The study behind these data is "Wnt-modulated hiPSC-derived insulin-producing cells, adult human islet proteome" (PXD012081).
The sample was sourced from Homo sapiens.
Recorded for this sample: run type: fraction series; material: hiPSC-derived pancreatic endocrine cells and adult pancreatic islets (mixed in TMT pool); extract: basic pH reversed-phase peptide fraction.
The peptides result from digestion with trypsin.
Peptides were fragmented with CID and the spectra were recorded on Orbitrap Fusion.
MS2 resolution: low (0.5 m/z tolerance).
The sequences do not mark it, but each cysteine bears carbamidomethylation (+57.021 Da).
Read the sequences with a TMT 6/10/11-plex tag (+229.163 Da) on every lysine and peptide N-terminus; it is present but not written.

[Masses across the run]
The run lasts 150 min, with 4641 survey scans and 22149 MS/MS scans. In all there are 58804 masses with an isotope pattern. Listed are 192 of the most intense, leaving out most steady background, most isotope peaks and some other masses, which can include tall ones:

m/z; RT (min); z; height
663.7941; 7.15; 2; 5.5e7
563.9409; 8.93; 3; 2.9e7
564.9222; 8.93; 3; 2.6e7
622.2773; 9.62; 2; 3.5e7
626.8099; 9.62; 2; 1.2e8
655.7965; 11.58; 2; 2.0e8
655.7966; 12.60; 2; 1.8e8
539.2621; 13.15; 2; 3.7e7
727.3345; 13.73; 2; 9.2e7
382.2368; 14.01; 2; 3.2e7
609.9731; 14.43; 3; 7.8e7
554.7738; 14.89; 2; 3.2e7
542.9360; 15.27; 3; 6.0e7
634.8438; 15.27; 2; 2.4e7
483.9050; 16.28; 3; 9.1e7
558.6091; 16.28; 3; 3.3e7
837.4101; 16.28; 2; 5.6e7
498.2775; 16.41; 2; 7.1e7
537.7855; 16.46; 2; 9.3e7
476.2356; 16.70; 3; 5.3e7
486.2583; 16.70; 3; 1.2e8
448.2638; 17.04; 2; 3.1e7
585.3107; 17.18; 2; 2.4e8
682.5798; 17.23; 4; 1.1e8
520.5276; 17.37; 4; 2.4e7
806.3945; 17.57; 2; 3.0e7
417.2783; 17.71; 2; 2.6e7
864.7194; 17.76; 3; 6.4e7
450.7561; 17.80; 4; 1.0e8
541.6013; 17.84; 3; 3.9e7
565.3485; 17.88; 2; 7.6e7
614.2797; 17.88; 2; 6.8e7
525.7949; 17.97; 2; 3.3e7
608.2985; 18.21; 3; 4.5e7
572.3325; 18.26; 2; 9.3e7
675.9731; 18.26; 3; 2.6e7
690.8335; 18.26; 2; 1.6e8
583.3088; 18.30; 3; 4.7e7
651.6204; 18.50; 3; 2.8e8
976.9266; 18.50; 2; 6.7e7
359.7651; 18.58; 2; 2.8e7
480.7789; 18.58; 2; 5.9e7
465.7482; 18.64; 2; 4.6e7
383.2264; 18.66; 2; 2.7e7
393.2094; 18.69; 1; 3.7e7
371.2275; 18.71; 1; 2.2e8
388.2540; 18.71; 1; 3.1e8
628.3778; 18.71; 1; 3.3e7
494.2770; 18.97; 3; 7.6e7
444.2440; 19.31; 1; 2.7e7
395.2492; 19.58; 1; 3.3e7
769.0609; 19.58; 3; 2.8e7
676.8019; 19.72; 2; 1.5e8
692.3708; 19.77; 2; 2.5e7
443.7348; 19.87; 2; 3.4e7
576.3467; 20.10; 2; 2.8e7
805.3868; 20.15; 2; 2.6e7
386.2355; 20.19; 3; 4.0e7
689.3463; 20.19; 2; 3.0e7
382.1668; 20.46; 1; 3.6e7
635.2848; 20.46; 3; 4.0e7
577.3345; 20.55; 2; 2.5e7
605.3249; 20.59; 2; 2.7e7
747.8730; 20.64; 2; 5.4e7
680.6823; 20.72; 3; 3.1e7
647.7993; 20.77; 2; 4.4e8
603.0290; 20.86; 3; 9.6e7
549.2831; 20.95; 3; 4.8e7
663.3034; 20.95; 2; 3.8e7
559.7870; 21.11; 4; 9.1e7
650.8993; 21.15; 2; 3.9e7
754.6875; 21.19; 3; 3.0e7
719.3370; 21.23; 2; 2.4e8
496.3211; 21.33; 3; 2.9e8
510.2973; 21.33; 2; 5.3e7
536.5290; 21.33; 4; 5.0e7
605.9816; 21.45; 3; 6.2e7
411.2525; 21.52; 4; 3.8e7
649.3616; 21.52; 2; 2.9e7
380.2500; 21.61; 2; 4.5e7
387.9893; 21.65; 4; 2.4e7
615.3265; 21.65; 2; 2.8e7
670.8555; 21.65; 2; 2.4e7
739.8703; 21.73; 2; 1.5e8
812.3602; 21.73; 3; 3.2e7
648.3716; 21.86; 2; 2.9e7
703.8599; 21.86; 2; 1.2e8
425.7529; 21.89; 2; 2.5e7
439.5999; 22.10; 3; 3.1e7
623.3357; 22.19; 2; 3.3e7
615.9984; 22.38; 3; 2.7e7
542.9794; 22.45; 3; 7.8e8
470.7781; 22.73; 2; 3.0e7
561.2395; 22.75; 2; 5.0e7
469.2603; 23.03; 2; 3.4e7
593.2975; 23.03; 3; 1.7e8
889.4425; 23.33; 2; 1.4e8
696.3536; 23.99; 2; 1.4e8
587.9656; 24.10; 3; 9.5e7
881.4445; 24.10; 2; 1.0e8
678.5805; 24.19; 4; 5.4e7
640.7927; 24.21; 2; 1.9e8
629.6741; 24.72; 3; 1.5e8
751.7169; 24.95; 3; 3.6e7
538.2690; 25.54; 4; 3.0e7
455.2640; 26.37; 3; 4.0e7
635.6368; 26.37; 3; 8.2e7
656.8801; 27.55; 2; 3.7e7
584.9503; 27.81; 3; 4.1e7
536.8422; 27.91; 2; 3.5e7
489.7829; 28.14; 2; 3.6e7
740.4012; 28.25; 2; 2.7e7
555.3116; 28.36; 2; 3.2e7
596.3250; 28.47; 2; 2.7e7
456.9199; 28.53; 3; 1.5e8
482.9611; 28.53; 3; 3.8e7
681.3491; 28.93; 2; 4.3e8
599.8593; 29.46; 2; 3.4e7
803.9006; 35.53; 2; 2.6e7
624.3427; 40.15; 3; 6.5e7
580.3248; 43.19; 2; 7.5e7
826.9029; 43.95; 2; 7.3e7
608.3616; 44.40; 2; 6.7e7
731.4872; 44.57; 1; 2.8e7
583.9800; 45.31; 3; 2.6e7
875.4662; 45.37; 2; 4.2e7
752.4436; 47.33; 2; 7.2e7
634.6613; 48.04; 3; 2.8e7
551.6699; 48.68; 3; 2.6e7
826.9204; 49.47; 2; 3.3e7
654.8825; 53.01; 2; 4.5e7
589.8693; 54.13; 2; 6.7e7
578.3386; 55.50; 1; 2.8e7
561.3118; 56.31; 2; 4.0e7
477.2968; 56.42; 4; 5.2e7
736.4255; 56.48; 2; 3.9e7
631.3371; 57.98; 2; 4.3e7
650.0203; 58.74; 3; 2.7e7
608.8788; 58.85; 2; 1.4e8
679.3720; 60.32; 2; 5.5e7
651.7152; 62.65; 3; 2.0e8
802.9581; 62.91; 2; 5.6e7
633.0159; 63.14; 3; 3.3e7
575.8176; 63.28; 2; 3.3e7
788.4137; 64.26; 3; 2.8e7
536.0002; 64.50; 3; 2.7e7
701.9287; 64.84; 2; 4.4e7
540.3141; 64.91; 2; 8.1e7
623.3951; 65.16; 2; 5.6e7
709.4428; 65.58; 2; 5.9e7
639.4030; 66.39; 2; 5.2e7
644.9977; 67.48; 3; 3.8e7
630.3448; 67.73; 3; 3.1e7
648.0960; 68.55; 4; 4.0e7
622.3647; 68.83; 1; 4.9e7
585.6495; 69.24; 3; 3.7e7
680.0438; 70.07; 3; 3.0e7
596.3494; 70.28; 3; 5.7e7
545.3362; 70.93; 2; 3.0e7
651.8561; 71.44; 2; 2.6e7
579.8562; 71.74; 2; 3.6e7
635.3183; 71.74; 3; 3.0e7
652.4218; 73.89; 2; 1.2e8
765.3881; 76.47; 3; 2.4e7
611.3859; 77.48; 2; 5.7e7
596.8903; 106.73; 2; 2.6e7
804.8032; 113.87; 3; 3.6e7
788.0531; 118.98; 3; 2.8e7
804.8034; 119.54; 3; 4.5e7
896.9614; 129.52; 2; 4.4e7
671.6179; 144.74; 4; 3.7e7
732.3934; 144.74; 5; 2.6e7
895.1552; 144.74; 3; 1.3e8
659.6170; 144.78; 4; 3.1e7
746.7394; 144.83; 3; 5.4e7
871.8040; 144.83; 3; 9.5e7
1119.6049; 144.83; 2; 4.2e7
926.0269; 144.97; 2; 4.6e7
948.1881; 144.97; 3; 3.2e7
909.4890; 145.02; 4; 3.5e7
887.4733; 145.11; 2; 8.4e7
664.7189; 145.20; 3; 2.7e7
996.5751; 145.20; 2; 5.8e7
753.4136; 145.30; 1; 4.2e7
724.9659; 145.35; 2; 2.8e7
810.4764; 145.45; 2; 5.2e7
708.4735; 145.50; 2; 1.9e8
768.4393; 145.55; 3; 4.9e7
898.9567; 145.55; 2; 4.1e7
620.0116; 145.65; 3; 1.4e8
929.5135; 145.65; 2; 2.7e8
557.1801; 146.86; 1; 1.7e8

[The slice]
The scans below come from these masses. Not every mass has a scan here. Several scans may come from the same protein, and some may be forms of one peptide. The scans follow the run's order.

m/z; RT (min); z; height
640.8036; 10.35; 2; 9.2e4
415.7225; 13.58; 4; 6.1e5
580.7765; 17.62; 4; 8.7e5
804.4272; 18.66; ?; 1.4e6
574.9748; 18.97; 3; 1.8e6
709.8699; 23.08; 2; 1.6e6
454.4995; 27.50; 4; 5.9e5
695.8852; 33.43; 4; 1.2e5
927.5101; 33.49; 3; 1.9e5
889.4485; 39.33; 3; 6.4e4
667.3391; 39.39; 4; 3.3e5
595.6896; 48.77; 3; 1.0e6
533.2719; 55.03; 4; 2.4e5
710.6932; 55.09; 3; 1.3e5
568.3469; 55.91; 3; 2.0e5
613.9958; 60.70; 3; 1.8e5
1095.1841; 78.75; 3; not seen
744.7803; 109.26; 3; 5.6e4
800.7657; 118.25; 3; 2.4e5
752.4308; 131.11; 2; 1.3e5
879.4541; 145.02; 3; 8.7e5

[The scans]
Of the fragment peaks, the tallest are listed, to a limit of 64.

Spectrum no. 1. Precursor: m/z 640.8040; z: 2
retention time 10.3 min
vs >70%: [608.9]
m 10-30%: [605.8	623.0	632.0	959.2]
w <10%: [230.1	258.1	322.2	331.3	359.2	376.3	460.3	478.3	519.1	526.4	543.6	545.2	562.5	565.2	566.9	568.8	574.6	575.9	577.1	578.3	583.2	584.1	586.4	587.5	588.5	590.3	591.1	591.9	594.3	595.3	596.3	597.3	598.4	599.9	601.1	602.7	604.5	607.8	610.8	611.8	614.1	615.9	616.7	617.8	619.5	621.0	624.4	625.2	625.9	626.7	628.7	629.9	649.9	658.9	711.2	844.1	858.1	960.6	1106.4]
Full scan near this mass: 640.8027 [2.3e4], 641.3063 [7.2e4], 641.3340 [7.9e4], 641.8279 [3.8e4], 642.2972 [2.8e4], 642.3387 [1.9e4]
Proposed peptide: EIENEDM(ox)R
Conf.: probable
Peaks accounted for: 322.2 is y2 | 359.2 is b1 | 601.1 is b3 | 632.0 is p-H2O^2 | 959.2 is b6

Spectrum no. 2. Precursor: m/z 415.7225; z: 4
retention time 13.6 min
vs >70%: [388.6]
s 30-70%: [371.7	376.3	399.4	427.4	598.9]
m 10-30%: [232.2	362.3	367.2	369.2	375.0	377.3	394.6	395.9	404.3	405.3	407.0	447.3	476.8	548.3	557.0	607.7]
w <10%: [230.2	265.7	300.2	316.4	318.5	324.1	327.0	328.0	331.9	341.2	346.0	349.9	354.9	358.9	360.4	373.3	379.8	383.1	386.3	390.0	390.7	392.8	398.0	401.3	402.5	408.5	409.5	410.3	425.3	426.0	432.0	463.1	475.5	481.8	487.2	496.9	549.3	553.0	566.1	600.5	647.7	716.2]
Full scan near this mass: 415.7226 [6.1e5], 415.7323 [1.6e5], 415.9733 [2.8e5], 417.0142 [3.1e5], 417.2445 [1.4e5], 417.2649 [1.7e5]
Proposed peptide: HYGEHVCTAK
Conf.: secure
Peaks accounted for: 354.9 is y4^2 | 367.2 is b1 | 371.7 is b7^3 | 376.3 is y1 | 377.3 is y1 isotope | 404.3 is y5^2 | 427.4 is b5^2 | 447.3 is y2 | 476.8 is b6^2 | 548.3 is y3 | 549.3 is y3 isotope | 557.0 is b7^2 or y8-H2O^2 | 566.1 is y8^2 | 607.7 is b8^2 | 716.2 is b4

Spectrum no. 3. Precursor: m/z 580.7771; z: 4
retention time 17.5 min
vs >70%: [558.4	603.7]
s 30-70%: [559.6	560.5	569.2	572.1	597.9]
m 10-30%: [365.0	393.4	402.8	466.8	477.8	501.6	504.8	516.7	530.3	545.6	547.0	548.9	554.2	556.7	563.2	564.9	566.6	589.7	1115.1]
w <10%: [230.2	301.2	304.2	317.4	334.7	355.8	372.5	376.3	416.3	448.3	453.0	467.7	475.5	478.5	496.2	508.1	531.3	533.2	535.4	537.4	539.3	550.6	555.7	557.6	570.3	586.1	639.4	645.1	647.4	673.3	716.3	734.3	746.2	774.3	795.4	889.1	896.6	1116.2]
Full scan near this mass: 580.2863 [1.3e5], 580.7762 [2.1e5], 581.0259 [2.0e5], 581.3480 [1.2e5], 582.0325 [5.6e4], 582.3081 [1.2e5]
Proposed peptide: ARPSPGHCLPEDEDPEER
Conf.: secure
Peaks accounted for: 301.2 is b1 | 304.2 is y2 | 402.8 is b9^3 | 466.8 is b7^2 | 477.8 is b11^3 | 530.3 is y4 | 531.3 is y4 isotope | 547.0 is b8^2 | 554.2 is b3 | 558.4 is y9^2 | 560.5 is y14^3 | 589.7 is y15^3 | 597.9 is b14^3 | 603.7 is b9^2 | 645.1 is y5 | 774.3 is y6 | 795.4 is b6 | 889.1 is y7

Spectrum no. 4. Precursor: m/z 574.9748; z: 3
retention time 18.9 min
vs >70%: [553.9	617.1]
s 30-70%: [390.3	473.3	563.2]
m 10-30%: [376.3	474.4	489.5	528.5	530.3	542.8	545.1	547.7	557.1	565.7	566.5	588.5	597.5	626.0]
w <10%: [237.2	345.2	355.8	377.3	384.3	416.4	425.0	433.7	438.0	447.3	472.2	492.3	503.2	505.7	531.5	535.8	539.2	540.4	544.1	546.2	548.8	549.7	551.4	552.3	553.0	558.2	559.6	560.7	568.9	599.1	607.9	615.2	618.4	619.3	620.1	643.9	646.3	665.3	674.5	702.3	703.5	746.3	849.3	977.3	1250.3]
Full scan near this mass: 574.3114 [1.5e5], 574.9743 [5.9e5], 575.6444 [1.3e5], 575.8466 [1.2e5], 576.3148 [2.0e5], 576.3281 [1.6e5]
Proposed peptide: QGISSM(ox)QESGPK
Conf.: secure
Peaks accounted for: 237.2 is y2^2 | 376.3 is y1 | 377.3 is y1 isotope | 438.0 is y6^2 | 473.3 is y2 | 474.4 is y2 isotope | 489.5 is b7^2 | 528.5 is b3 | 530.3 is y3 | 531.5 is y3 isotope | 553.9 is b8^2 | 588.5 is b9-H2O^2 | 597.5 is b9^2 | 615.2 is b4 | 617.1 is b10-H2O^2 or y4 | 626.0 is b10^2 | 702.3 is b5 | 746.3 is y5 | 849.3 is b6

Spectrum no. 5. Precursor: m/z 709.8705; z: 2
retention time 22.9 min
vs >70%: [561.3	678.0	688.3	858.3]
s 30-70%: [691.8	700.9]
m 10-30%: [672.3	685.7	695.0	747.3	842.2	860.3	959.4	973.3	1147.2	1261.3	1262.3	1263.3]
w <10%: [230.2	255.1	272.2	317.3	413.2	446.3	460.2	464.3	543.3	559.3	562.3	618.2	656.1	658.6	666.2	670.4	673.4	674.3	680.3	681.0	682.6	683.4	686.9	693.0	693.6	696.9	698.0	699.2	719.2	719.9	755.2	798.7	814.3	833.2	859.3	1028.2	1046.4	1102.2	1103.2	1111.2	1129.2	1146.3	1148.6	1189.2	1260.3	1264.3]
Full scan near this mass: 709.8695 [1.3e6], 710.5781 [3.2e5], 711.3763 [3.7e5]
Proposed peptide: SEDGEIVSTPR
Conf.: secure
Peaks accounted for: 255.1 is y2-NH3 | 272.2 is y2 | 317.3 is b1 | 446.3 is b2 | 460.2 is y4 | 543.3 is b3-H2O | 559.3 is y5 | 561.3 is b3 | 562.3 is b3 isotope | 618.2 is b4 | 672.3 is y6 | 673.4 is y6 isotope | 700.9 is p-H2O^2 | 747.3 is b5 | 842.2 is b6-H2O | 858.3 is y8 | 859.3 is y8 isotope | 860.3 is b6 | 959.4 is b7 | 973.3 is y9 | 1046.4 is b8

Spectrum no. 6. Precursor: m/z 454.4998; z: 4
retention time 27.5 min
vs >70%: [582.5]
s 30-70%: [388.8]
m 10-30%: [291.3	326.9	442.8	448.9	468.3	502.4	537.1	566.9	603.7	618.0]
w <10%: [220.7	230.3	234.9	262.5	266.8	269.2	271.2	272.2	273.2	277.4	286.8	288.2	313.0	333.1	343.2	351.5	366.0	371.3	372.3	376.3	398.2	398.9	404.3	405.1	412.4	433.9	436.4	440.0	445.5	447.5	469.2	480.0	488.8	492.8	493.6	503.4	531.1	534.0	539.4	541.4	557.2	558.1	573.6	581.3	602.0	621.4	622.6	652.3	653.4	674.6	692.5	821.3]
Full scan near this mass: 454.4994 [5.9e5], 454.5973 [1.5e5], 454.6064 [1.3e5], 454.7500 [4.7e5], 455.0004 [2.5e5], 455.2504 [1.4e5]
Proposed peptide: THLAPYSDELRQR
Conf.: secure
Peaks accounted for: 291.3 is b3^2 | 326.9 is b4^2 | 388.8 is y9^3 | 468.3 is b2 | 469.2 is b2 isotope | 534.0 is y8^2 | 581.3 is b3 | 582.5 is y9^2 | 618.0 is y10^2 | 652.3 is b4 | 653.4 is b4 isotope

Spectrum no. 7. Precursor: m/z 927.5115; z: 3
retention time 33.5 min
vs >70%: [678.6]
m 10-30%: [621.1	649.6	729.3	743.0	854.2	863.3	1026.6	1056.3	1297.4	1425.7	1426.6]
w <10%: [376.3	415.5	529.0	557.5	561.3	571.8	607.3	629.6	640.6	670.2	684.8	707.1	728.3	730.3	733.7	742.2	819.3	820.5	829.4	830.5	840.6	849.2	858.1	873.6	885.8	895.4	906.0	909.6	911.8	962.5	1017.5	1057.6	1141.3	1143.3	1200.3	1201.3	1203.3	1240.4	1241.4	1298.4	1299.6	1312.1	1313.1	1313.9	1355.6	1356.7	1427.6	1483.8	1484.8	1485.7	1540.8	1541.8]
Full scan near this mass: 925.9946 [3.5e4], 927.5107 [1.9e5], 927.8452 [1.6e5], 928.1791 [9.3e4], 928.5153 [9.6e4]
Proposed peptide: NQKPSQVN(deam)GAPGSPTEPAGQK
Conf.: probable
Peaks accounted for: 561.3 is y3 | 621.1 is b7^2 | 649.6 is y11^2 | 678.6 is b8^2 | 684.8 is y12^2 | 707.1 is b9^2 | 729.3 is y5 | 730.3 is y5 isotope | 742.2 is b10^2 | 829.4 is b3 | 830.5 is b3 isotope | 854.2 is b13-H2O^2 or b13-NH3^2 | 863.3 is b13^2 | 1017.5 is b16-H2O^2 | 1026.6 is b16^2 | 1056.3 is y8 | 1200.3 is y10 | 1240.4 is b7 | 1241.4 is b7 isotope | 1297.4 is y11 | 1298.4 is y11 isotope | 1355.6 is b8 | 1356.7 is b8 isotope | 1425.7 is y13 | 1426.6 is y13 isotope | 1483.8 is b10 | 1484.8 is b10 isotope | 1540.8 is y14 | 1541.8 is y14 isotope

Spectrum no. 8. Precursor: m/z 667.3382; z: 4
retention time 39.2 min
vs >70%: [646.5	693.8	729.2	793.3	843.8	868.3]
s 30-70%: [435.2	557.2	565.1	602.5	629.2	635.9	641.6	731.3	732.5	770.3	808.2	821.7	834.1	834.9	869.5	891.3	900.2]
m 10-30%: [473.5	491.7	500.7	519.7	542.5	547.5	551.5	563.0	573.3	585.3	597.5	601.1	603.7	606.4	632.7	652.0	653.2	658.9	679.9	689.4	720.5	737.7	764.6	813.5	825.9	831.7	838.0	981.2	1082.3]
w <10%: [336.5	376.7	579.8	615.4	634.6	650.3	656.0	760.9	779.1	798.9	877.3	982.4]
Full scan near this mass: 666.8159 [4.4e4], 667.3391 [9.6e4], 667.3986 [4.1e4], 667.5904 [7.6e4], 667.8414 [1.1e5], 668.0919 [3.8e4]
Proposed peptide: GLRDQEAEQEAQTIHEENIAR
Conf.: secure
Peaks accounted for: 585.3 is y5-NH3 | 602.5 is y5 | 641.6 is y11^2 | 693.8 is b10^2 | 729.2 is b11^2 | 731.3 is y6 | 770.3 is y13^2 or b18^3 | 793.3 is b12^2 | 843.8 is b13^2 | 868.3 is y7 | 900.2 is b14^2 | 982.4 is b7-NH3

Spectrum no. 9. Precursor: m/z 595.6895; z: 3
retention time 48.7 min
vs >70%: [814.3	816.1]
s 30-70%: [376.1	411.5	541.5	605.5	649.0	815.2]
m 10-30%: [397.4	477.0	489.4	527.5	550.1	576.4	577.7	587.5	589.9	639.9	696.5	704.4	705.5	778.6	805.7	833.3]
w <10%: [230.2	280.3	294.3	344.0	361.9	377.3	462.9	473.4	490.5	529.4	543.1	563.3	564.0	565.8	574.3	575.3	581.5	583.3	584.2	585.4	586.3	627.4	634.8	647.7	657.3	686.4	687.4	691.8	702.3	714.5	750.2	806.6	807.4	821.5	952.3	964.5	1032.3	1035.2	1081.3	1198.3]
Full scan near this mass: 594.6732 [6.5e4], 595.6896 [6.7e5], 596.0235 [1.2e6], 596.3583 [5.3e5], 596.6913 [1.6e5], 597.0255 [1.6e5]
Proposed peptide: KYAMEQSIK
Conf.: secure
Peaks accounted for: 294.3 is b1^2 | 376.1 is y1 | 377.3 is y1 isotope | 411.5 is b3^2 | 477.0 is b4^2 | 489.4 is y2 | 490.5 is y2 isotope | 541.5 is b5^2 | 576.4 is y3 | 587.5 is b1 | 589.9 is p-H2O^3 | 605.5 is b6^2 | 639.9 is b7-H2O^2 | 649.0 is b7^2 | 686.4 is y4-H2O | 687.4 is y4-NH3 | 696.5 is b8-H2O^2 | 704.4 is y4 | 821.5 is b3 | 833.3 is y5 | 952.3 is b4 | 964.5 is y6

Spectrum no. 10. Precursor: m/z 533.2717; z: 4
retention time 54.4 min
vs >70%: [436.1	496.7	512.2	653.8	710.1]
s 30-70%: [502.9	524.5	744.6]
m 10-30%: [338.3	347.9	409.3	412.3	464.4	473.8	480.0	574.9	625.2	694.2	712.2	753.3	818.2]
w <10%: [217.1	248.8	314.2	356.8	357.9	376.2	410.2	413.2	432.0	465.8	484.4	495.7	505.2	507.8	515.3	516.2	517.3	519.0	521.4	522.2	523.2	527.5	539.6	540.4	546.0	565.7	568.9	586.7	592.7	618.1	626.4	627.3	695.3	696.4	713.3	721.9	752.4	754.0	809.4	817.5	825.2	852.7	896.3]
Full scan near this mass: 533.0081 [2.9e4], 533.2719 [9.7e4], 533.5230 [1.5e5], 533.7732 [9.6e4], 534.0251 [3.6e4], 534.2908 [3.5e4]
Proposed peptide: HEMPPHIYAISESAYR
Conf.: secure
Peaks accounted for: 338.3 is y2 | 409.3 is y3 | 410.2 is y3 isotope | 412.3 is b8^3 | 436.1 is b9^3 | 473.8 is b10^3 | 480.0 is b6^2 | 502.9 is b11^3 | 574.9 is b13^3 | 625.2 is y5 | 626.4 is y5 isotope | 627.3 is b3 | 653.8 is b9^2 | 694.2 is y6-H2O | 710.1 is b10^2 | 712.2 is y6 | 713.3 is y6 isotope | 744.6 is b11-H2O^2 | 753.3 is b11^2 | 818.2 is y14^2 or b12^2

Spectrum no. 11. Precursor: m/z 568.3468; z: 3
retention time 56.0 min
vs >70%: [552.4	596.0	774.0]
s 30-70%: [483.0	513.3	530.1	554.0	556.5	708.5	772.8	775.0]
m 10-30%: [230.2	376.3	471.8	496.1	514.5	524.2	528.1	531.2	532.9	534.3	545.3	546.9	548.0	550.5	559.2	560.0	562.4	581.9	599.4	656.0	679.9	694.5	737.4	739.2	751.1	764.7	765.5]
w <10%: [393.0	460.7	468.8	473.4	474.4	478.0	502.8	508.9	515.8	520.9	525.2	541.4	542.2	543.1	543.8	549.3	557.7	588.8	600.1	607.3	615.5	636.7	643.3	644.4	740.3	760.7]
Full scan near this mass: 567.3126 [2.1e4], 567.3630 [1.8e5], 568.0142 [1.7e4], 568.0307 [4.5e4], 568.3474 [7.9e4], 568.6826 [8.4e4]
Proposed peptide: YLTKPEPQIR
Conf.: secure
Peaks accounted for: 483.0 is b4^2 | 513.3 is y4 | 596.0 is b6^2 | 599.4 is y8^2 | 607.3 is b3 | 656.0 is y9^2 | 708.5 is b8^2 | 739.2 is y6 | 740.3 is y6 isotope

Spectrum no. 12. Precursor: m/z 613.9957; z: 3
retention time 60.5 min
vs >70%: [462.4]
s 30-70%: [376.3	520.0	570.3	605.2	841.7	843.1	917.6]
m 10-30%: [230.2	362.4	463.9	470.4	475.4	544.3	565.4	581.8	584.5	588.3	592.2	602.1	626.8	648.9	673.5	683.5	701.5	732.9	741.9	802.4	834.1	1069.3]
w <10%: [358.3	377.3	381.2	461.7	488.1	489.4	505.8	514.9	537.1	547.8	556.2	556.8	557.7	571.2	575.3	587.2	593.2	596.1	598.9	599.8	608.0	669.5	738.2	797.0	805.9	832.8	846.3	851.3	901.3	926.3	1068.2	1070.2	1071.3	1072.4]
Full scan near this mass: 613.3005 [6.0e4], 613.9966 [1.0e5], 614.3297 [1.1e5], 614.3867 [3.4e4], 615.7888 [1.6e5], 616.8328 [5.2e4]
Proposed peptide: QGEEEDAEIIVK plus a sodium ion in place of a proton (+21.982 Da), site not determined
Conf.: probable
Peaks accounted for: 376.3 is y1 | 377.3 is y1 isotope | 470.4 is b6^2 | 475.4 is y2 | 505.8 is b7^2 | 520.0 is y7^2 | 544.3 is b3 | 570.3 is b8^2 | 584.5 is y8^2 | 588.3 is y3 | 608.0 is p-H2O^3 | 626.8 is b9^2 | 648.9 is y9^2 | 683.5 is b10^2 or y4-H2O | 701.5 is y4 | 732.9 is b11^2 or y11-H2O^2 | 741.9 is y11^2 | 802.4 is b5

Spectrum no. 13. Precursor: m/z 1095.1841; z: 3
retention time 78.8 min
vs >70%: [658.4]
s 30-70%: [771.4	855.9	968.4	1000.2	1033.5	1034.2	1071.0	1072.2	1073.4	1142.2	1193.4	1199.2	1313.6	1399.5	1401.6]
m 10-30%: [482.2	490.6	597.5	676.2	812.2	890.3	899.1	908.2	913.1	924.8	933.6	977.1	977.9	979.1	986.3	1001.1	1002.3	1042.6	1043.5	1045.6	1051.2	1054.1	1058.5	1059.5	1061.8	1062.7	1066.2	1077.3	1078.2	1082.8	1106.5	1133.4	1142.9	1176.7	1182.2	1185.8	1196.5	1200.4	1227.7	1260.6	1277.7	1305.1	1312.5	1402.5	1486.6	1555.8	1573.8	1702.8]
Proposed peptide: EALDIHAVDGTTEESSSLQASTTNDSGYR
Conf.: secure
Peaks accounted for: 482.2 is y4 | 676.2 is b11^2 | 771.4 is b5 | 812.2 is y7 | 855.9 is b14^2 | 890.3 is b6-H2O or b15-H2O^2 | 899.1 is b15^2 | 908.2 is b6 | 913.1 is y8 | 986.3 is b17^2 | 1000.2 is y9 | 1001.1 is y9 isotope | 1043.5 is b18^2 | 1045.6 is y20^2 | 1071.0 is y10 | 1072.2 is y10 isotope | 1133.4 is b20-H2O^2 | 1142.2 is b20^2 | 1182.2 is y11-NH3 | 1185.8 is b21^2 | 1193.4 is b9 | 1199.2 is y11 | 1312.5 is y12 | 1313.6 is y25^2 | 1399.5 is y13 | 1401.6 is b25^2 | 1486.6 is y14

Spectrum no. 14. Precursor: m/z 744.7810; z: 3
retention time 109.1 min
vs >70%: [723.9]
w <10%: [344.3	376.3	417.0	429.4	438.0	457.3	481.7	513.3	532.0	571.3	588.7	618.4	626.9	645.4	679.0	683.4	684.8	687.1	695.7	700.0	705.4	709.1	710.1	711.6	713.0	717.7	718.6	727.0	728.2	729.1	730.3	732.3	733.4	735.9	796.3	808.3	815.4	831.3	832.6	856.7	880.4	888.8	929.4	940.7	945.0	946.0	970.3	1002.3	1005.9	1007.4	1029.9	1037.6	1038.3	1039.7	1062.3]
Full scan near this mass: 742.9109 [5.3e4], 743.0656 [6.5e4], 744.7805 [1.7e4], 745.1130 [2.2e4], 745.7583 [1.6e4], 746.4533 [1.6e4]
Proposed peptide: NLPEIM(ox)NITEVKK
Conf.: secure
Peaks accounted for: 457.3 is b2 | 733.4 is y2 | 888.8 is y11^2 | 945.0 is y12^2

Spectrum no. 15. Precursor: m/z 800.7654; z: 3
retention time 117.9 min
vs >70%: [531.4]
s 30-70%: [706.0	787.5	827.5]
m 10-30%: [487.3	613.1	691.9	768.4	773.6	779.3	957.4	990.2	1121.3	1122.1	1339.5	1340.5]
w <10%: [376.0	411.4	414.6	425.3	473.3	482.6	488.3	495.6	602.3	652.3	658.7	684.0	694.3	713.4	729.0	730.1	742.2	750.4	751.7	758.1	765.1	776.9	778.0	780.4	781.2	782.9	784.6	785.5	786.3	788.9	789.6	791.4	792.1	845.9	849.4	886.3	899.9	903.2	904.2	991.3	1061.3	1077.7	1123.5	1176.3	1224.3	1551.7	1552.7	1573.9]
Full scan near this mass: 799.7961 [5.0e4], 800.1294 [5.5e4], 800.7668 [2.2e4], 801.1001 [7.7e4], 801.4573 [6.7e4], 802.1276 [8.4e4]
Proposed peptide: YKVPDYWYPQDLQAR
Conf.: secure
Peaks accounted for: 376.0 is b2^2 | 425.3 is b3^2 | 487.3 is y4 | 488.3 is y4 isotope | 531.4 is b5^2 | 602.3 is y5 | 613.1 is b6^2 | 706.0 is b7^2 | 713.4 is y6-NH3 | 750.4 is b2 | 787.5 is b8^2 | 827.5 is y7 | 849.4 is b3 | 899.9 is b10^2 | 957.4 is b11^2 | 990.2 is y8 | 991.3 is y8 isotope | 1339.5 is y10 | 1340.5 is y10 isotope | 1551.7 is y12 | 1552.7 is y12 isotope | 1573.9 is b8

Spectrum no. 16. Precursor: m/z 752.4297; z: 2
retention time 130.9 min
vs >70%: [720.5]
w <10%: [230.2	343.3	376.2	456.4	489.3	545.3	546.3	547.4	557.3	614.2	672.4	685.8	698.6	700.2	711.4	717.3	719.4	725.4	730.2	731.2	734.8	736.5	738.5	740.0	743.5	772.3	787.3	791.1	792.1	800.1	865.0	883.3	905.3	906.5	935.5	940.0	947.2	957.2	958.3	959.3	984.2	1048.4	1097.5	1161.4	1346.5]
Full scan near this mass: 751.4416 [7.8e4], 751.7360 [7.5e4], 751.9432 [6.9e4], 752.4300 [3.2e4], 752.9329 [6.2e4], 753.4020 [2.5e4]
Proposed peptide: LLTGWM(ox)PTAIR
Conf.: probable
Peaks accounted for: 343.3 is b1 | 743.5 is p-H2O^2 | 1161.4 is y10

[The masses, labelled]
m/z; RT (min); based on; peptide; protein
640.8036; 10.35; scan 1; EIENEDM(ox)R; DIAPH1
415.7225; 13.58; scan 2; HYGEHVCTAK; MYBBP1A
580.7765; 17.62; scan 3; ARPSPGHCLPEDEDPEER; RPAP1
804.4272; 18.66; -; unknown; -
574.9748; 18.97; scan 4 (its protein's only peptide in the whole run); QGISSM(ox)QESGPK; GTF2E2 (rests on one peptide)
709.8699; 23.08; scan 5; SEDGEIVSTPR; NUP160
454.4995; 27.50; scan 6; THLAPYSDELRQR; APOA1
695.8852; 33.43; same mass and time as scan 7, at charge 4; NQKPSQVN(deam)GAPGSPTEPAGQK; MYBBP1A
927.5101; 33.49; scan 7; NQKPSQVN(deam)GAPGSPTEPAGQK; MYBBP1A
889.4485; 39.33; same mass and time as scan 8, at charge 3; GLRDQEAEQEAQTIHEENIAR; RPAP1
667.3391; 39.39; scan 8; GLRDQEAEQEAQTIHEENIAR; RPAP1
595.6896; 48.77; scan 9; KYAMEQSIK; PUF60
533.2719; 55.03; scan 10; HEMPPHIYAISESAYR; MYH10
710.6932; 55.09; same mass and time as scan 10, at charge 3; HEMPPHIYAISESAYR; MYH10
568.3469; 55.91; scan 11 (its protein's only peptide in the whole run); YLTKPEPQIR; ADAMTS19 (rests on one peptide)
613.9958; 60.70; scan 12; QGEEEDAEIIVK, carrying a sodium ion in place of a proton (+21.982 Da) at an undetermined site; PUF60
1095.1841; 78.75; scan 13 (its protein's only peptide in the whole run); EALDIHAVDGTTEESSSLQASTTNDSGYR; MGA (rests on one peptide)
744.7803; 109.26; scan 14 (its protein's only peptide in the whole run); NLPEIM(ox)NITEVKK; TPRKB (rests on one peptide)
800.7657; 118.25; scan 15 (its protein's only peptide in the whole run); YKVPDYWYPQDLQAR; GSTT1 (rests on one peptide)
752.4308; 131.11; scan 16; LLTGWM(ox)PTAIR; NUP160
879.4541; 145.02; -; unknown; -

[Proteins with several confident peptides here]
- Scans 2 and 7: 2 peptides of Myb-binding protein 1A (MYBBP1A, Q9BQG0). These scans cover residues 332-341 and 1255-1275 of its 1328 residues.
- Scans 3 and 8: 2 peptides of RNA polymerase II-associated protein 1 (RPAP1, Q9BWH6). These scans cover residues 77-94 and 214-234 of its 1393 residues.
- Scans 5 and 16: 2 peptides of Nuclear pore complex protein Nup160 (NUP160, Q12769). These scans cover residues 266-276 and 949-959 of its 1436 residues.
- Scans 9 and 12: 2 peptides of Poly(U)-binding-splicing factor PUF60 (PUF60, Q9UHX1). These scans cover residues 72-80 and 503-514 of its 559 residues.